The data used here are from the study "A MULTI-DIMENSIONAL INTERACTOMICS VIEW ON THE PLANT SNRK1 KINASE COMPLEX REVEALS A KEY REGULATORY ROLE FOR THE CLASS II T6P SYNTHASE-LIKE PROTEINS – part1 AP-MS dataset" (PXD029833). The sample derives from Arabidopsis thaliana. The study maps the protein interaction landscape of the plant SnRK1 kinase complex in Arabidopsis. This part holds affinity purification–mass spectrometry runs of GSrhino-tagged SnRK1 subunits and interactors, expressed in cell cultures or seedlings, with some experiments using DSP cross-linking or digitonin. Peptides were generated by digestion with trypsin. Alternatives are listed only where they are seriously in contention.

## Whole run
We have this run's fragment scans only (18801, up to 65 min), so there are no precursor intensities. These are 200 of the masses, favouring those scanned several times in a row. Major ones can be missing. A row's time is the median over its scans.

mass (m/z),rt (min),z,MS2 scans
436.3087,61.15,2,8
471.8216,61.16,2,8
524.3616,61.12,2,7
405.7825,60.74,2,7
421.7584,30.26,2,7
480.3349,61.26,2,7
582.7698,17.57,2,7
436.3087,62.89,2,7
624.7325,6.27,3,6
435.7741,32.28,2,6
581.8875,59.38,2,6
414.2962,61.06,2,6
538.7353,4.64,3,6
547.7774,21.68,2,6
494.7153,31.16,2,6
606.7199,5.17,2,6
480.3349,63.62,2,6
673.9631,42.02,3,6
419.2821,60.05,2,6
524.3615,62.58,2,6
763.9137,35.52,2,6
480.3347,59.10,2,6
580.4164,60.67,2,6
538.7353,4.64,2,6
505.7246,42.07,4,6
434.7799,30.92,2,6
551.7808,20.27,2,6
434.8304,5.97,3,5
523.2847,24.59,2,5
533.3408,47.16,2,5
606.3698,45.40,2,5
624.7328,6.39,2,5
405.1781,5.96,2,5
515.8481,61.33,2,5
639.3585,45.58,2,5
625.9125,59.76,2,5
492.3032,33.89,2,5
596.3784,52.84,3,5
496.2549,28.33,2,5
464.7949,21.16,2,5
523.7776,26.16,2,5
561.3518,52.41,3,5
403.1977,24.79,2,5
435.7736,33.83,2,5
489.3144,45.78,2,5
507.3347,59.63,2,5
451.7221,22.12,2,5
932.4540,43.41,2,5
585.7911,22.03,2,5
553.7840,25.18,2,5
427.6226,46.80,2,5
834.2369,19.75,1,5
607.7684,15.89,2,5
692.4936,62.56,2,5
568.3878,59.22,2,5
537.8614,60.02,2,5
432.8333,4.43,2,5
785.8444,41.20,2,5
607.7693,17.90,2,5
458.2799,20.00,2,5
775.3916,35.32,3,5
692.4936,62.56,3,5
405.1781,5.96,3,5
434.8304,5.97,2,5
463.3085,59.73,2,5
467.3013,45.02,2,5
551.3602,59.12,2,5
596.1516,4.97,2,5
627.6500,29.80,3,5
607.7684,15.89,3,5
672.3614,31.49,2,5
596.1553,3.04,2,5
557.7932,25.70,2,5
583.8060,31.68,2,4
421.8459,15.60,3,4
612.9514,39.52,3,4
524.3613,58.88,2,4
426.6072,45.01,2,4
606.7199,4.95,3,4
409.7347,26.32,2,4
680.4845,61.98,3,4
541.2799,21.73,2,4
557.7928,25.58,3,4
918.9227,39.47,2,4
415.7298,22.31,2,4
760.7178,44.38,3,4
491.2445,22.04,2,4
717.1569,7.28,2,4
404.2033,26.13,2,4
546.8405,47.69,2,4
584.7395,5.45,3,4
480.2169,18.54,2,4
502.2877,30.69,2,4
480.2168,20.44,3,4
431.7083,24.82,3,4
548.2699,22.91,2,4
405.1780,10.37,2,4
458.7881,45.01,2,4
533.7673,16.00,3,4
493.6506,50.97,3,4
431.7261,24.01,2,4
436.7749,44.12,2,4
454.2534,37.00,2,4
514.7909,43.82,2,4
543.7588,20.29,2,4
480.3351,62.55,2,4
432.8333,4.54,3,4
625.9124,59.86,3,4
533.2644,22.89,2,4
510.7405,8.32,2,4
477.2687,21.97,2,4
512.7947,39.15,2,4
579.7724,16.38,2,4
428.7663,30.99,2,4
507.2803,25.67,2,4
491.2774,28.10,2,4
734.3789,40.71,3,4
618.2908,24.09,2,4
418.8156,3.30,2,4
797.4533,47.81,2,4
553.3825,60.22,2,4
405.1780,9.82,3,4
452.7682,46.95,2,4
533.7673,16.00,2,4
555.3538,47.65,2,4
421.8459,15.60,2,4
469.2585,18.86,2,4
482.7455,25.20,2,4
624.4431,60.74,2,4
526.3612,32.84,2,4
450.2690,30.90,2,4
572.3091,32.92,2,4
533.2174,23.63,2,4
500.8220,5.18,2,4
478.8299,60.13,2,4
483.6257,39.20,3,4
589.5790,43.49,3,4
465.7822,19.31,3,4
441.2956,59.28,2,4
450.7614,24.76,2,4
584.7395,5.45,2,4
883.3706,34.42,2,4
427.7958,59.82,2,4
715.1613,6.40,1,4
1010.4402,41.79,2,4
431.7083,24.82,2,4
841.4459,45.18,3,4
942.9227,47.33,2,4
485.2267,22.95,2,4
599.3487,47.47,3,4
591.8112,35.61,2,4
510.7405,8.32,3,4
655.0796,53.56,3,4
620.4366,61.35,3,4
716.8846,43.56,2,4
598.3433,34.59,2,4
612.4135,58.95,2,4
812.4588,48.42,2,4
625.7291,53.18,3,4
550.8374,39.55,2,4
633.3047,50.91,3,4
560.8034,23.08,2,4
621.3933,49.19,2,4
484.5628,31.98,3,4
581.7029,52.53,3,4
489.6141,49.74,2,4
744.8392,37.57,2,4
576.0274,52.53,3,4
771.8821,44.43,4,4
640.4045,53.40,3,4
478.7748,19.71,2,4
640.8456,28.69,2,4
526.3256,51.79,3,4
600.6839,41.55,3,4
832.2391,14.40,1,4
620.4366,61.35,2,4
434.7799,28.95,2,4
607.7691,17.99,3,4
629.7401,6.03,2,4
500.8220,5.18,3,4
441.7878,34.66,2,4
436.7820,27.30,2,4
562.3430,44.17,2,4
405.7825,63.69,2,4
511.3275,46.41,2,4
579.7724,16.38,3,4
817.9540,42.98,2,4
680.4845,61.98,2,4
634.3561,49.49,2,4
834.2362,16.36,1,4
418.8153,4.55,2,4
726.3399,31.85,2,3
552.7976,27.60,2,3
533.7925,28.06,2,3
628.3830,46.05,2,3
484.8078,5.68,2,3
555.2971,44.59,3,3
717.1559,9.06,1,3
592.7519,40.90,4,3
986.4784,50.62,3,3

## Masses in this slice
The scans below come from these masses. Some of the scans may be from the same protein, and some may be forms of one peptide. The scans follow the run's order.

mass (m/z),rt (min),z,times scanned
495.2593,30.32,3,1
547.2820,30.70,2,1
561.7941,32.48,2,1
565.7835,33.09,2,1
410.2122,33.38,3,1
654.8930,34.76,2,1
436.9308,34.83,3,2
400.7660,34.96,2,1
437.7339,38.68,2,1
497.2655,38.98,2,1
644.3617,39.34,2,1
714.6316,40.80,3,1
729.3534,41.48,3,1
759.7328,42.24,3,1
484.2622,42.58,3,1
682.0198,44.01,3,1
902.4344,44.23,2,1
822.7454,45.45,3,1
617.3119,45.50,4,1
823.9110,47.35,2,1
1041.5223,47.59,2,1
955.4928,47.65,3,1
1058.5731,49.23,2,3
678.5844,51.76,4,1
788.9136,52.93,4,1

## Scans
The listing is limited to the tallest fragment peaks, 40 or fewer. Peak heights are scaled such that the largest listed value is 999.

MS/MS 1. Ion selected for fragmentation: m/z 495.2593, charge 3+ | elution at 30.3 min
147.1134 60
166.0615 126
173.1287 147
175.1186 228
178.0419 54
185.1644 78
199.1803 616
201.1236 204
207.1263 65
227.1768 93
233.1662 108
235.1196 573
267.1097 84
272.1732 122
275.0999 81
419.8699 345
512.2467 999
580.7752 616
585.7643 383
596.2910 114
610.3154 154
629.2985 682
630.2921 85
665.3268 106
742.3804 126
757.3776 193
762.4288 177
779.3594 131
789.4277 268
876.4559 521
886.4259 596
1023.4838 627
Assigned peaks: 175.1186 -> y1; 610.3154 -> y4; 757.3776 -> y5; 886.4259 -> y6; 1023.4838 -> y7; 512.2467 -> y7^2; 580.7752 -> y8^2; 629.2985 -> y9^2; 419.8699 -> y9^3; 227.1768 -> b2; 199.1803 -> a2; 207.1263 -> internal PH-CO; 235.1196 -> internal PH; 267.1097 -> internal HE
Possible peptides:
  LLPHHEFFC(+57.02)KR: confident, 99%
From: Probable mediator of RNA polymerase II transcription subunit 19b (MED19B, Q6NQD9)

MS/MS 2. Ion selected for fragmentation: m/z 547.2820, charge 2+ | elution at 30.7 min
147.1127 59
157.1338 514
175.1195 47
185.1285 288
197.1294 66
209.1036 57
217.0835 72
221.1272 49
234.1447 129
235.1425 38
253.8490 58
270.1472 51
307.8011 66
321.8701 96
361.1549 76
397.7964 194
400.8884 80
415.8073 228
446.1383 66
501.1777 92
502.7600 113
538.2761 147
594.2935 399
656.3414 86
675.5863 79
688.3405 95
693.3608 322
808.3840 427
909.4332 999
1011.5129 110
Assigned peaks: 147.1127 -> y1; 234.1447 -> y2; 594.2935 -> y5; 693.3608 -> y6; 808.3840 -> y7; 909.4332 -> y8; 185.1285 -> b2; 502.7600 -> y9-H2O^2; 157.1338 -> a2; 538.2761 -> parent-H2O^2; 217.0835 -> internal TD; 361.1549 -> internal SC(+57.02)L
Possible peptides:
  ALTDVSC(+57.02)LSK: confident, 99%
From: Leucine-rich repeat (LRR) family protein (At5g22320, A0A5S9Y680)

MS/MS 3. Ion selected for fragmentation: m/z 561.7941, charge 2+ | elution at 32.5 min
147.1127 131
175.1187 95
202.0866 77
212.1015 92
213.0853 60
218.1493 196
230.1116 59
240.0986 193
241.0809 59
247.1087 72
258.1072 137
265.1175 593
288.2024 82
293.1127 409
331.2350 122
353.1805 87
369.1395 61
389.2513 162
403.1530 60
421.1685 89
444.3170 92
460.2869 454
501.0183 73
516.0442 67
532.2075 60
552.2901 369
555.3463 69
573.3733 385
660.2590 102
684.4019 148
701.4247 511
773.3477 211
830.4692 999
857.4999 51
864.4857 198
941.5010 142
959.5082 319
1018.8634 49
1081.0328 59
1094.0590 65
Assigned peaks: 175.1187 -> y1; 288.2024 -> y2; 389.2513 -> y3; 460.2869 -> y4; 573.3733 -> y5; 701.4247 -> y6; 830.4692 -> y7; 959.5082 -> y8; 293.1127 -> b2; 684.4019 -> y6-NH3; 941.5010 -> y8-H2O; 532.2075 -> b4-H2O; 265.1175 -> a2; 230.1116 -> internal EQ-CO; 240.0986 -> internal EQ-H2O; 258.1072 -> internal EQ
Possible peptides:
  YEEQLATLR: confident, 99%
From: hypothetical protein (AT9943_LOCUS19749, A0A7G2FG86)

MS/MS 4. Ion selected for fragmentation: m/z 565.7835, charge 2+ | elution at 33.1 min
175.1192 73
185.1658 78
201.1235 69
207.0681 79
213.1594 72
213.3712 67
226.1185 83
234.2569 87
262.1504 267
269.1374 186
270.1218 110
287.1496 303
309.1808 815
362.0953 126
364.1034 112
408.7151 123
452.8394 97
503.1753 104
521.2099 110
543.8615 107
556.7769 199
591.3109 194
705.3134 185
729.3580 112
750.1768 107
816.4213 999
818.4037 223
Assigned peaks: 175.1192 -> y1; 262.1504 -> y2; 591.3109 -> y5; 816.4213 -> y7; 408.7151 -> y7^2; 287.1496 -> a2; 556.7769 -> parent-H2O^2; 226.1185 -> internal PQ
Possible peptides:
  QWPQTLDSR: probable, 95%
From: Ribosome maturation factor (At4g10970, A0A384LC44)

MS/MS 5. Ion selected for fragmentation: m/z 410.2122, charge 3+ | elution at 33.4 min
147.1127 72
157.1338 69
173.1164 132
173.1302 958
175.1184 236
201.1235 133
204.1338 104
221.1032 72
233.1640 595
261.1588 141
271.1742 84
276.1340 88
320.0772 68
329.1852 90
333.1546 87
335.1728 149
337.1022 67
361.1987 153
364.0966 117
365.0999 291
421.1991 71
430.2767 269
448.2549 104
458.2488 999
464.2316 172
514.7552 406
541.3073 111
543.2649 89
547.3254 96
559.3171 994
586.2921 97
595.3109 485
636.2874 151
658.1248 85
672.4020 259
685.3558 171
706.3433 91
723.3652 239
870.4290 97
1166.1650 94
Assigned peaks: 175.1184 -> y1; 361.1987 -> y2; 458.2488 -> y3; 595.3109 -> y4; 723.3652 -> y5; 870.4290 -> y6; 464.2316 -> y7^2; 514.7552 -> y8^2; 201.1235 -> b2; 706.3433 -> y5-NH3; 173.1302 -> a2; 276.1340 -> internal FQ; 333.1546 -> internal GFQ; 421.1991 -> internal HPW
Possible peptides:
  TVTGFQHPWR: confident, 99%
From: At4g22000 (At4g22000, O65448)

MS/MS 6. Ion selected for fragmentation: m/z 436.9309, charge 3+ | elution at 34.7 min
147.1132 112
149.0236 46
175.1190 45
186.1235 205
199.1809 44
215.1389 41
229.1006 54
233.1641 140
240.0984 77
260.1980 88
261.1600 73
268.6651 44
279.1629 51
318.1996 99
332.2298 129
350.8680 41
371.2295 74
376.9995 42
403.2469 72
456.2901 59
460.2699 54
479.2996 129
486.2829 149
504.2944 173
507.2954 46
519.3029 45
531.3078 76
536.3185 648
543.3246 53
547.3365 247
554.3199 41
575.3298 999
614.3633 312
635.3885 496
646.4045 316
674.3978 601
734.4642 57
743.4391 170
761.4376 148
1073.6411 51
Assigned peaks: 147.1132 -> y1; 332.2298 -> y3; 479.2996 -> y4; 536.3185 -> y5; 268.6651 -> y5^2; 635.3885 -> y6; 318.1996 -> y6^2; 734.4642 -> y7; 403.2469 -> b3; 504.2944 -> b4; 575.3298 -> b5; 674.3978 -> b6; 519.3029 -> y5-NH3; 486.2829 -> b4-H2O; 279.1629 -> b5-H2O^2; 547.3365 -> a5; 646.4045 -> a6; 186.1235 -> internal GK; 371.2295 -> internal VTAV
Possible peptides:
  RFVTAVVGFGKK: confident, 99%
From: Small ribosomal subunit protein eS30z/eS30y/eS30x (RPS30A, P49689)

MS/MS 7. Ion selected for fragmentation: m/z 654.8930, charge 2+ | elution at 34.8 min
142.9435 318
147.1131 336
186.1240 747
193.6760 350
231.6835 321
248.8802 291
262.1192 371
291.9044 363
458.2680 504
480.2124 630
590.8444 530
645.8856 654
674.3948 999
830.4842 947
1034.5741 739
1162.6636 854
Assigned peaks: 147.1131 -> y1; 674.3948 -> b6; 830.4842 -> b8; 1034.5741 -> b10; 1162.6636 -> b11; 645.8856 -> parent-H2O^2; 186.1240 -> internal GK; 262.1192 -> internal GFG
Possible peptides:
  RFVTAVVGFGKK: probable, 90%
From: Small ribosomal subunit protein eS30z/eS30y/eS30x (RPS30A, P49689)

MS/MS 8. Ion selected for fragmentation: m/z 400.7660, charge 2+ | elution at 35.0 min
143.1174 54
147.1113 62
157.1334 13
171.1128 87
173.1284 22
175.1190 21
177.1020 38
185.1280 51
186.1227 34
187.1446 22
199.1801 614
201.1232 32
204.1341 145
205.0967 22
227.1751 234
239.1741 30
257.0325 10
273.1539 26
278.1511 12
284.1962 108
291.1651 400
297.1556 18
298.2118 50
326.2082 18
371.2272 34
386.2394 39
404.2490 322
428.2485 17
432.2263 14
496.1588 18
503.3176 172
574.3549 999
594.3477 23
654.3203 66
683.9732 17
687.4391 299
Assigned peaks: 147.1113 -> y1; 204.1341 -> y2; 291.1651 -> y3; 404.2490 -> y4; 503.3176 -> y5; 574.3549 -> y6; 687.4391 -> y7; 227.1751 -> b2; 298.2118 -> b3; 186.1227 -> y2-H2O; 273.1539 -> y3-H2O; 386.2394 -> y4-H2O; 199.1801 -> a2; 143.1174 -> internal AV-CO; 157.1334 -> internal LA-CO; 171.1128 -> internal AV; 173.1284 -> internal LS-CO; 185.1280 -> internal LA; 201.1232 -> internal LS; 284.1962 -> internal LAV; 371.2272 -> internal AVLS
Possible peptides:
  LLAVLSGK: confident, 99%
From: hypothetical protein (AT9943_LOCUS7855, A0A5S9X1S0) (or a close relative)

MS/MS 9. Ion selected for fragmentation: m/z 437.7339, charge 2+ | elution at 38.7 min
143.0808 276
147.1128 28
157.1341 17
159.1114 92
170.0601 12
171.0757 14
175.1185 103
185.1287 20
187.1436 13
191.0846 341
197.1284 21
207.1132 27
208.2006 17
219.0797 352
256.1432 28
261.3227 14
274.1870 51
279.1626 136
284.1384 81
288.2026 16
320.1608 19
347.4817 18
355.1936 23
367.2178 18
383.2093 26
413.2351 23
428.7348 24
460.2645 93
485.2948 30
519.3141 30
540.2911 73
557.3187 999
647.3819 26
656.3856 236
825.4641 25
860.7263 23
Assigned peaks: 175.1185 -> y1; 274.1870 -> y2; 460.2645 -> y3; 557.3187 -> y4; 279.1626 -> y4^2; 656.3856 -> y5; 219.0797 -> b2; 540.2911 -> y4-NH3; 191.0846 -> a2; 197.1284 -> internal VP; 256.1432 -> internal PW-CO; 284.1384 -> internal PW; 383.2093 -> internal VPW
Possible peptides:
  SMVPWVR: confident, 99%
From: Ribosome maturation factor (At4g10970, A0A384LC44)

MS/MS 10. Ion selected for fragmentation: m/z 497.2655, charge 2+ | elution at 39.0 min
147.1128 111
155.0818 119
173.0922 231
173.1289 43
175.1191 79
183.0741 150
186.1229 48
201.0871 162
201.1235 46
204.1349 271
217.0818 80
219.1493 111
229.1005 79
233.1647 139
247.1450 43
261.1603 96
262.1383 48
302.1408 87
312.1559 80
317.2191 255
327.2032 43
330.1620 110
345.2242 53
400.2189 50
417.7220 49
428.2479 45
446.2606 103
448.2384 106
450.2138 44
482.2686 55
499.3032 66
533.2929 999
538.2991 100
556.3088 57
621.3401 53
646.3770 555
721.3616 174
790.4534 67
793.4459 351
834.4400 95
Assigned peaks: 147.1128 -> y1; 204.1349 -> y2; 317.2191 -> y3; 446.2606 -> y4; 533.2929 -> y5; 646.3770 -> y6; 793.4459 -> y7; 201.0871 -> b2; 186.1229 -> y2-H2O; 428.2479 -> y4-H2O; 183.0741 -> b2-H2O; 173.0922 -> a2; 173.1289 -> internal LS-CO; 201.1235 -> internal LS; 217.0818 -> internal SE; 233.1647 -> internal FL-CO; 261.1603 -> internal FL
Possible peptides:
  EAFLSELGK: confident, 99%
From: Rrp15p protein (MIF21.13, F4K087)

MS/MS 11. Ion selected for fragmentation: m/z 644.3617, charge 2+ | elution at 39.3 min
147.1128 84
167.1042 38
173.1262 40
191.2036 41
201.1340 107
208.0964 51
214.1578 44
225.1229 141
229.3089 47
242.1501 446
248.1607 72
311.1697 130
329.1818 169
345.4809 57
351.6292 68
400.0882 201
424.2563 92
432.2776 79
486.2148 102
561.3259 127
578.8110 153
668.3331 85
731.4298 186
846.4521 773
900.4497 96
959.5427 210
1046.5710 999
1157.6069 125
Assigned peaks: 147.1128 -> y1; 248.1607 -> y2; 432.2776 -> y4; 561.3259 -> y5; 731.4298 -> y7; 846.4521 -> y8; 959.5427 -> y9; 1046.5710 -> y10; 242.1501 -> b2; 329.1818 -> b3; 1157.6069 -> y11-NH3; 578.8110 -> y11-H2O^2; 225.1229 -> b2-NH3; 311.1697 -> b3-H2O; 424.2563 -> b4-H2O; 214.1578 -> a2
Possible peptides:
  LQSLN(+0.98)GIEALTK: confident, 99%
From: Leucine-rich repeat (LRR) family protein (At5g22320, A0A5S9Y680)

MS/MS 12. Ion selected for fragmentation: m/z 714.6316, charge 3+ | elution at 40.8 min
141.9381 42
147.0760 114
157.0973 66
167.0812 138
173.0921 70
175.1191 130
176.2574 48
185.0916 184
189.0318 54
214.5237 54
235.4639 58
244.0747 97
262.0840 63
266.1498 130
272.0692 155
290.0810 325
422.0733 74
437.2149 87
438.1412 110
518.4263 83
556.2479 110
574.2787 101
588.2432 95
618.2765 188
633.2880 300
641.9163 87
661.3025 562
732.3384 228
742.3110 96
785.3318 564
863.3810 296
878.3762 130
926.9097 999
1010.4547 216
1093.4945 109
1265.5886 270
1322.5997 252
Assigned peaks: 175.1191 -> y1; 437.2149 -> y3; 574.2787 -> y4; 661.3025 -> y5; 732.3384 -> y6; 863.3810 -> y7; 1010.4547 -> y8; 556.2479 -> y9^2; 1265.5886 -> y11; 633.2880 -> y11^2; 1322.5997 -> y12; 785.3318 -> y14^2; 878.3762 -> y16^2; 926.9097 -> y17^2; 618.2765 -> y17^3; 290.0810 -> b2; 1093.4945 -> y9-H2O; 272.0692 -> b2-H2O; 262.0840 -> a2; 157.0973 -> internal PS-CO; 167.0812 -> internal PS-H2O; 185.0916 -> internal PS; 588.2432 -> internal PSVSC(+57.02)G
Possible peptides:
  EC(+57.02)PSVSC(+57.02)GPGTFMASHFDR: confident, 99%
From: Ubiquitin-ribosomal protein eS31z fusion protein (RPS27AA, P59271)

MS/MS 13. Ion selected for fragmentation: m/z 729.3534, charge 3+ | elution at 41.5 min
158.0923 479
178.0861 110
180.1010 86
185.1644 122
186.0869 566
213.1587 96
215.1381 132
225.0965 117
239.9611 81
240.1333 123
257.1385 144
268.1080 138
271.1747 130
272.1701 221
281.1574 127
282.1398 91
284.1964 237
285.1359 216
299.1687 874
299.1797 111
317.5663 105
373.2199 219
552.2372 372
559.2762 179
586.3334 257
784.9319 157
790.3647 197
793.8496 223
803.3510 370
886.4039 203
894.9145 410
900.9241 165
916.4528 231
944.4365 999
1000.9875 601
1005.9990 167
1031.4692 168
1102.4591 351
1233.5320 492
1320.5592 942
Assigned peaks: 272.1701 -> y2; 373.2199 -> y3; 586.3334 -> y5; 916.4528 -> y8; 1031.4692 -> y9; 1233.5320 -> y11; 1320.5592 -> y12; 894.9145 -> y16^2; 944.4365 -> y17^2; 1000.9875 -> y18^2; 186.0869 -> b2; 299.1687 -> b3; 793.8496 -> y14-H2O^2; 886.4039 -> y16-NH3^2; 281.1574 -> b3-H2O; 282.1398 -> b3-NH3; 158.0923 -> a2; 271.1747 -> a3; 185.1644 -> internal LV-CO; 213.1587 -> internal LV; 225.0965 -> internal HS; 257.1385 -> internal FH-CO; 284.1964 -> internal ALV; 285.1359 -> internal FH
Possible peptides:
  NALVAIFHSSDDSNENVTPR: confident, 99%
From: RanBD1 domain-containing protein (AN1_LOCUS17779, A0A654FNC5)

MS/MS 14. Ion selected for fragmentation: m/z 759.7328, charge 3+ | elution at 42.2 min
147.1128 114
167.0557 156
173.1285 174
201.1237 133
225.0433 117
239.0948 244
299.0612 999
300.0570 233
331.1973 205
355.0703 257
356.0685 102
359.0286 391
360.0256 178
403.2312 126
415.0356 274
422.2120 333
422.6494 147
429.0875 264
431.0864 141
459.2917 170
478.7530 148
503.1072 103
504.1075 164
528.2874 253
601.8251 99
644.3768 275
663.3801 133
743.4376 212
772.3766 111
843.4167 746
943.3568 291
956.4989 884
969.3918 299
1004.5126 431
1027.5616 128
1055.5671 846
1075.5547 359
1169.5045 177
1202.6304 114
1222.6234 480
Assigned peaks: 147.1128 -> y1; 331.1973 -> y3; 459.2917 -> y4; 644.3768 -> y6; 743.4376 -> y7; 1004.5126 -> y9; 1075.5547 -> y10; 1222.6234 -> y11; 772.3766 -> b6; 843.4167 -> b7; 422.2120 -> b7^2; 956.4989 -> b8; 478.7530 -> b8^2; 1055.5671 -> b9; 528.2874 -> b9^2; 1202.6304 -> b10; 601.8251 -> b10^2; 173.1285 -> internal TV-CO; 201.1237 -> internal TV
Possible peptides:
  RLLC(+57.02)DNALVFAC(+57.02)TVGQKPSK: confident, 99%
From: Probable alpha,alpha-trehalose-phosphate synthase [UDP-forming] 7 (TPS7, Q9LMI0)

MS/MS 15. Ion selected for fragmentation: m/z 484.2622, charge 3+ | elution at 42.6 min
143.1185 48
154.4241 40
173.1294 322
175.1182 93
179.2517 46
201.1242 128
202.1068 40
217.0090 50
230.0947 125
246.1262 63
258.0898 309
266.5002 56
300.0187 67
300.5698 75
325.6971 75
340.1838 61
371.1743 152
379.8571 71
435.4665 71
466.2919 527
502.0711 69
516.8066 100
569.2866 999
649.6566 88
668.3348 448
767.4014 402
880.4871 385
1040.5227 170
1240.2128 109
Assigned peaks: 175.1182 -> y1; 668.3348 -> y5; 767.4014 -> y6; 880.4871 -> y7; 1040.5227 -> y8; 569.2866 -> y9^2; 201.1242 -> b2; 173.1294 -> a2; 230.0947 -> internal PC(+57.02)-CO; 258.0898 -> internal PC(+57.02); 371.1743 -> internal IPC(+57.02)
Possible peptides:
  LSIPC(+57.02)IVSDYKR: confident, 99%
From: Probable alpha,alpha-trehalose-phosphate synthase [UDP-forming] 7 (TPS7, Q9LMI0)

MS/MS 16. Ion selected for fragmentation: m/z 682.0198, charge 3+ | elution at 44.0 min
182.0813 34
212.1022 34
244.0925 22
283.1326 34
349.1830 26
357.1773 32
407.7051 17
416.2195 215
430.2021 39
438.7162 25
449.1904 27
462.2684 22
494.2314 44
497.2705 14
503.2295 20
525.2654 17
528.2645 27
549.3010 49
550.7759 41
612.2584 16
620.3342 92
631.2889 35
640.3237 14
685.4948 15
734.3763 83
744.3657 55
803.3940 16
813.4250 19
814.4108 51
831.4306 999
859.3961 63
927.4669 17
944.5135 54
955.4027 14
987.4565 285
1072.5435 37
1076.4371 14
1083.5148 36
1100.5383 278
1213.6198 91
Assigned peaks: 349.1830 -> y3; 462.2684 -> y4; 549.3010 -> y5; 620.3342 -> y6; 734.3763 -> y7; 831.4306 -> y8; 416.2195 -> y8^2; 944.5135 -> y9; 503.2295 -> b5; 631.2889 -> b6; 744.3657 -> b7; 859.3961 -> b8; 430.2021 -> b8^2; 987.4565 -> b9; 494.2314 -> b9^2; 1100.5383 -> b10; 550.7759 -> b10^2; 1213.6198 -> b11; 813.4250 -> y8-H2O; 814.4108 -> y8-NH3; 407.7051 -> y8-NH3^2; 1083.5148 -> b10-NH3; 1072.5435 -> a10; 212.1022 -> internal PN; 244.0925 -> internal DQ; 357.1773 -> internal QLD
Possible peptides:
  KGEGMQLDQLIPNASLSSR: confident, 99%
From: Probable mediator of RNA polymerase II transcription subunit 19b (MED19B, Q6NQD9)

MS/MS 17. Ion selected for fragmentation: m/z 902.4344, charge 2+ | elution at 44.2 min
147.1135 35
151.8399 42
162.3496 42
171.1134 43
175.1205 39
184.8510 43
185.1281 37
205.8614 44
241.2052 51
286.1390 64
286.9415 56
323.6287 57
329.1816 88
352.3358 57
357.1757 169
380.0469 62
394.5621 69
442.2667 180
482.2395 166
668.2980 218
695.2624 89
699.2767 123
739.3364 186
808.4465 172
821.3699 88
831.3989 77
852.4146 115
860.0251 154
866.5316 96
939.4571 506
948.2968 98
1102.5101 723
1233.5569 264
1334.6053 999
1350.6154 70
Assigned peaks: 175.1205 -> y1; 482.2395 -> y4; 668.2980 -> y6; 739.3364 -> y7; 852.4146 -> y8; 939.4571 -> y9; 1102.5101 -> y10; 1233.5569 -> y11; 1334.6053 -> y12; 185.1281 -> b2; 357.1757 -> b4; 329.1816 -> a4; 171.1134 -> internal GI; 286.1390 -> internal DGI
Possible peptides:
  LADGITMYSIAADSYGR: confident, 99%
From: DEAD-box ATP-dependent RNA helicase 9, mitochondrial (RH9, Q9LUW6)

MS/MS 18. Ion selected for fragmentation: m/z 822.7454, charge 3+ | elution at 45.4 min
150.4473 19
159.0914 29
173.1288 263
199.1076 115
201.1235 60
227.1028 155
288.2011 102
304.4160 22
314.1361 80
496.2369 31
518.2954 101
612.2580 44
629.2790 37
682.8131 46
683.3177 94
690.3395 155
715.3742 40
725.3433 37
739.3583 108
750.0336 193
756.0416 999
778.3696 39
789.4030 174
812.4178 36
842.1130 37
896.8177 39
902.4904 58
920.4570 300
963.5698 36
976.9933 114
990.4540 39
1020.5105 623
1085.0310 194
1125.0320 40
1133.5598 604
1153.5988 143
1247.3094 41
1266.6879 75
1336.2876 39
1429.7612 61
Assigned peaks: 288.2011 -> y2; 518.2954 -> y4; 690.3395 -> y6; 789.4030 -> y7; 902.4904 -> y8; 1153.5988 -> y10; 1266.6879 -> y11; 1429.7612 -> y12; 715.3742 -> y12^2; 920.4570 -> y16^2; 976.9933 -> y17^2; 1020.5105 -> y18^2; 1085.0310 -> y19^2; 1133.5598 -> y20^2; 756.0416 -> y20^3; 201.1235 -> b2; 1125.0320 -> y20-NH3^2; 496.2369 -> b5-H2O; 173.1288 -> a2; 199.1076 -> internal PE-CO; 227.1028 -> internal PE; 314.1361 -> internal PES; 629.2790 -> internal PESLSD
Possible peptides:
  SLPESLSDAHYLHNLVGDTEIR: confident, 99%
From: Probable mediator of RNA polymerase II transcription subunit 19b (MED19B, Q6NQD9)

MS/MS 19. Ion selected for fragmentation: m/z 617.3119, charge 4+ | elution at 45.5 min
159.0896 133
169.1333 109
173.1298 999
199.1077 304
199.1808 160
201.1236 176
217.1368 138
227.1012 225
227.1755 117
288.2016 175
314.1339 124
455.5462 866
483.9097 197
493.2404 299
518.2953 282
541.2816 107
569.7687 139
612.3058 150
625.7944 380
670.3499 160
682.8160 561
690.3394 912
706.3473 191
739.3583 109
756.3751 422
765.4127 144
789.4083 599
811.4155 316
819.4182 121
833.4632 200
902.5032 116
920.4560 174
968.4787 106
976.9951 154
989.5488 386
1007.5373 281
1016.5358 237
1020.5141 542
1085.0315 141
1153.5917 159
The same neutral mass as scan 18, at another charge and at about the same time. The peaks in common include scan 18's y6, y7, y8, y10, y16^2, y17^2, y18^2 and y19^2.
Assigned peaks: 288.2016 -> y2; 518.2953 -> y4; 690.3394 -> y6; 789.4083 -> y7; 902.5032 -> y8; 1016.5358 -> y9; 1153.5917 -> y10; 819.4182 -> y14^2; 920.4560 -> y16^2; 976.9951 -> y17^2; 1020.5141 -> y18^2; 1085.0315 -> y19^2; 201.1236 -> b2; 968.4787 -> y17-NH3^2; 173.1298 -> a2; 199.1077 -> internal PE-CO; 227.1012 -> internal PE; 314.1339 -> internal PES
Possible peptides:
  SLPESLSDAHYLHNLVGDTEIR: confident, 99%
From: Probable mediator of RNA polymerase II transcription subunit 19b (MED19B, Q6NQD9)

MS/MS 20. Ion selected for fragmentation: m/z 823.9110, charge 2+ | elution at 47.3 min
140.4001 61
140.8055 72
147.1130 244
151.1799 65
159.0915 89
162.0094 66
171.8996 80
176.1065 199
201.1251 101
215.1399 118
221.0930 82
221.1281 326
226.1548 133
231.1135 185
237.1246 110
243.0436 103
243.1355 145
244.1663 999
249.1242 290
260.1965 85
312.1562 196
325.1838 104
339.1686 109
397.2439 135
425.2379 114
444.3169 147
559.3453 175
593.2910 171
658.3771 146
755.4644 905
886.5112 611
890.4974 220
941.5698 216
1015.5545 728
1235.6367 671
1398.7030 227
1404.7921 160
Assigned peaks: 147.1130 -> y1; 444.3169 -> y4; 559.3453 -> y5; 755.4644 -> y7; 886.5112 -> y8; 1015.5545 -> y9; 1235.6367 -> y11; 1398.7030 -> y12; 249.1242 -> b2; 201.1251 -> y2-NH3; 231.1135 -> b2-H2O; 221.1281 -> a2; 221.0930 -> internal YG; 312.1562 -> internal PVD; 425.2379 -> internal PVDI
Possible peptides:
  FTYGYEMPVDILAK: confident, 99%
From: Proteasome subunit alpha type-6-A (PAA1, O81146)
Another precursor seems to contribute: MPLNHLALVSVLDPK, charge 2, m/z 823.97; its peaks: 244.1663 -> y2; 593.2910 -> b5; 658.3771 -> y6; 890.4974 -> b8; 941.5698 -> y9

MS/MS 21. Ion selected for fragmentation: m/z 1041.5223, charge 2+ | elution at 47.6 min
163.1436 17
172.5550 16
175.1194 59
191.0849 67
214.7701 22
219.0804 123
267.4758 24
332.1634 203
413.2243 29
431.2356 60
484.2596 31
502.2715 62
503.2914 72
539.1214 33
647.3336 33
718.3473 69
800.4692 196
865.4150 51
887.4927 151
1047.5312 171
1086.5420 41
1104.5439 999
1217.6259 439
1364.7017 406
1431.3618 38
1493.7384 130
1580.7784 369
Assigned peaks: 175.1194 -> y1; 503.2914 -> y5; 800.4692 -> y8; 887.4927 -> y9; 1047.5312 -> y10; 1104.5439 -> y11; 1217.6259 -> y12; 1364.7017 -> y13; 1493.7384 -> y14; 1580.7784 -> y15; 219.0804 -> b2; 332.1634 -> b3; 431.2356 -> b4; 502.2715 -> b5; 718.3473 -> b7; 865.4150 -> b8; 1086.5420 -> y11-H2O; 413.2243 -> b4-H2O; 484.2596 -> b5-H2O; 191.0849 -> a2
Possible peptides:
  SMLVASEFIGC(+57.02)SPSLSGAIR: confident, 99%
From: Probable alpha,alpha-trehalose-phosphate synthase [UDP-forming] 7 (TPS7, Q9LMI0)

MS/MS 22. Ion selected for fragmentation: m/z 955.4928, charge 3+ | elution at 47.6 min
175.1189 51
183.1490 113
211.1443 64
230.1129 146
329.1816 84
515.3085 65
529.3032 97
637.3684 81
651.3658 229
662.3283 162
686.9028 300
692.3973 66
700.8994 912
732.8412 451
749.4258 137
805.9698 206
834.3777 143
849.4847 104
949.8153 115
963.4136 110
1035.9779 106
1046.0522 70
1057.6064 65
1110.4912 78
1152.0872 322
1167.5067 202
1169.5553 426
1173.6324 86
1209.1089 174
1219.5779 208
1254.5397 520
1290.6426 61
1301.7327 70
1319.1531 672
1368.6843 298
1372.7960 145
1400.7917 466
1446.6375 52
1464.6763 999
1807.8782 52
Assigned peaks: none
Possible peptides: not identified

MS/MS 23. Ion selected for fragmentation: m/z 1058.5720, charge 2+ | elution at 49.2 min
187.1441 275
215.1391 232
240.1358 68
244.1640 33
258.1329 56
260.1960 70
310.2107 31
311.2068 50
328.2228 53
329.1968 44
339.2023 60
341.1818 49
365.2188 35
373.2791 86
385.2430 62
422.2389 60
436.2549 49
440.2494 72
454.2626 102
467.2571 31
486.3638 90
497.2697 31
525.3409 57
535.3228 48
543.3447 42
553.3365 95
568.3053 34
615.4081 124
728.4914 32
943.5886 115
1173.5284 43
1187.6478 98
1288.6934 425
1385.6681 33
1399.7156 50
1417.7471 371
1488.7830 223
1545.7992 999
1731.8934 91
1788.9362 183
Assigned peaks: 260.1960 -> y2; 373.2791 -> y3; 486.3638 -> y4; 615.4081 -> y5; 728.4914 -> y6; 943.5886 -> y8; 1187.6478 -> y10; 1288.6934 -> y11; 1417.7471 -> y12; 1488.7830 -> y13; 1545.7992 -> y14; 1731.8934 -> y16; 1788.9362 -> y17; 215.1391 -> b2; 328.2228 -> b3; 385.2430 -> b4; 1399.7156 -> y12-H2O; 310.2107 -> b3-H2O; 454.2626 -> b5-H2O; 553.3365 -> b6-H2O; 187.1441 -> a2
Possible peptides:
  TILGSVGAETEDSQIELLLK: confident, 99%
From: hypothetical protein (AT9943_LOCUS7855, A0A5S9X1S0)

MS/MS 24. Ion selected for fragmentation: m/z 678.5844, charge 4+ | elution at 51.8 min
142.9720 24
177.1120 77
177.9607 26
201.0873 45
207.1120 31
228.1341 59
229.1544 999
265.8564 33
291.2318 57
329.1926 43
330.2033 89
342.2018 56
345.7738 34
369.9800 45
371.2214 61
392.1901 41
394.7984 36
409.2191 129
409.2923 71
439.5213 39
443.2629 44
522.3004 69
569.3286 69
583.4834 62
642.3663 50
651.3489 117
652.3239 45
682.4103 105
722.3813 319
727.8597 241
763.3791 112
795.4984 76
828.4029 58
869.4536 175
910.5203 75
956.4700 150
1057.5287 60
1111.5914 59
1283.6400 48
Assigned peaks: 409.2191 -> y3; 522.3004 -> y4; 651.3489 -> y5; 722.3813 -> y6; 869.4536 -> y7; 956.4700 -> y8; 1057.5287 -> y9; 329.1926 -> b3; 727.8597 -> b13^2; 763.3791 -> b14^2; 392.1901 -> y3-NH3
Possible peptides:
  RATPKEELDAIDDAETSFAEIFSR: confident, 99%
From: Leucine-rich repeat (LRR) family protein (At5g22320, A0A5S9Y680)

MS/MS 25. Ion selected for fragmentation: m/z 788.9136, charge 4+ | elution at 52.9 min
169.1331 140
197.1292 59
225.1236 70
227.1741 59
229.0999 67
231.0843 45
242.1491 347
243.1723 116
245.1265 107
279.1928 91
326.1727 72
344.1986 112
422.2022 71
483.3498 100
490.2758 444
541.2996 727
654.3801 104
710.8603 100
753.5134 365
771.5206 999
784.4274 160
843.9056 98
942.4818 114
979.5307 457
Assigned peaks: 541.2996 -> y5; 654.3801 -> y6; 979.5307 -> y9; 490.2758 -> y9^2; 242.1491 -> b2; 942.4818 -> b8; 225.1236 -> b2-NH3; 784.4274 -> parent-H2O^4; 169.1331 -> internal PV-CO; 197.1292 -> internal PV; 245.1265 -> internal PF; 326.1727 -> internal PVE; 344.1986 -> internal PFV
Possible peptides:
  IQPFVLDELKEAFELNDTAPVELPPAEK: possible, 60%
  something unlisted: possible, 40%
From: Probable mediator of RNA polymerase II transcription subunit 19b (MED19B, Q6NQD9), if the peptide is right

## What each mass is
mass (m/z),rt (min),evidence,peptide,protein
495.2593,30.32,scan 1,LLPHHEFFC(+57.02)KR,MED19B
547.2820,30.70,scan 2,ALTDVSC(+57.02)LSK,Leucine-rich repeat (LRR) family protein (A0A5S9Y680)
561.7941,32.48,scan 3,YEEQLATLR,hypothetical protein (A0A7G2FG86)
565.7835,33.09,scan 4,QWPQTLDSR,Ribosome maturation factor (A0A384LC44)
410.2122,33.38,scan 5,TVTGFQHPWR,At4g22000 (O65448)
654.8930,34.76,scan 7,RFVTAVVGFGKK,RPS30A
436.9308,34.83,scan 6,RFVTAVVGFGKK,RPS30A
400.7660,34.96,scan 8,LLAVLSGK,hypothetical protein (A0A5S9X1S0) (or a close relative)
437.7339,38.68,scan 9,SMVPWVR,Ribosome maturation factor (A0A384LC44)
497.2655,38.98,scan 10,EAFLSELGK,MIF21.13
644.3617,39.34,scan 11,LQSLN(+0.98)GIEALTK,Leucine-rich repeat (LRR) family protein (A0A5S9Y680)
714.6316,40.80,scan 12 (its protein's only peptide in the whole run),EC(+57.02)PSVSC(+57.02)GPGTFMASHFDR,RPS27AA (rests on one peptide)
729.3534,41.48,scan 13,NALVAIFHSSDDSNENVTPR,RanBD1 domain-containing protein (A0A654FNC5)
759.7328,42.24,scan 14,RLLC(+57.02)DNALVFAC(+57.02)TVGQKPSK,TPS7
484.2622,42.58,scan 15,LSIPC(+57.02)IVSDYKR,TPS7
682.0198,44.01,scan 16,KGEGMQLDQLIPNASLSSR,MED19B
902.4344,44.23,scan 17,LADGITMYSIAADSYGR,RH9
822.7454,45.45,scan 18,SLPESLSDAHYLHNLVGDTEIR,MED19B
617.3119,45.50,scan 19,SLPESLSDAHYLHNLVGDTEIR,MED19B
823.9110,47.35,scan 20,FTYGYEMPVDILAK,PAA1
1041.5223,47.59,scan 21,SMLVASEFIGC(+57.02)SPSLSGAIR,TPS7
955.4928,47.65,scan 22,not assigned,-
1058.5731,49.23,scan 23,TILGSVGAETEDSQIELLLK,hypothetical protein (A0A5S9X1S0)
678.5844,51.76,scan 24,RATPKEELDAIDDAETSFAEIFSR,Leucine-rich repeat (LRR) family protein (A0A5S9Y680)
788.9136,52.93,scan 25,IQPFVLDELKEAFELNDTAPVELPPAEK (uncertain),"MED19B, if the peptide is right"

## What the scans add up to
- Scans 1, 16, 18 and 19: 3 peptides of Probable mediator of RNA polymerase II transcription subunit 19b (MED19B, Q6NQD9). These scans cover residues 26-77 of its 207 residues. Scan 25 may belong here too.
- Scans 2, 11 and 24: 3 peptides of Leucine-rich repeat (LRR) family protein (At5g22320, A0A5S9Y680). These scans cover residues 30-39, 75-86 and 363-386 of its 452 residues.
- Scans 4 and 9: 2 peptides of Ribosome maturation factor (At4g10970, A0A384LC44). These scans cover residues 162-170 and 204-210 of its 217 residues.
- Scans 8 and 23: 2 peptides of hypothetical protein (AT9943_LOCUS7855, A0A5S9X1S0). These scans cover residues 8-15 and 25-44 of its 286 residues. 1 of the peptides could also come from a close relative.
- Scans 14, 15 and 21: 3 peptides of Probable alpha,alpha-trehalose-phosphate synthase [UDP-forming] 7 (TPS7, Q9LMI0). These scans cover residues 468-487, 571-582 and 796-815 of its 851 residues.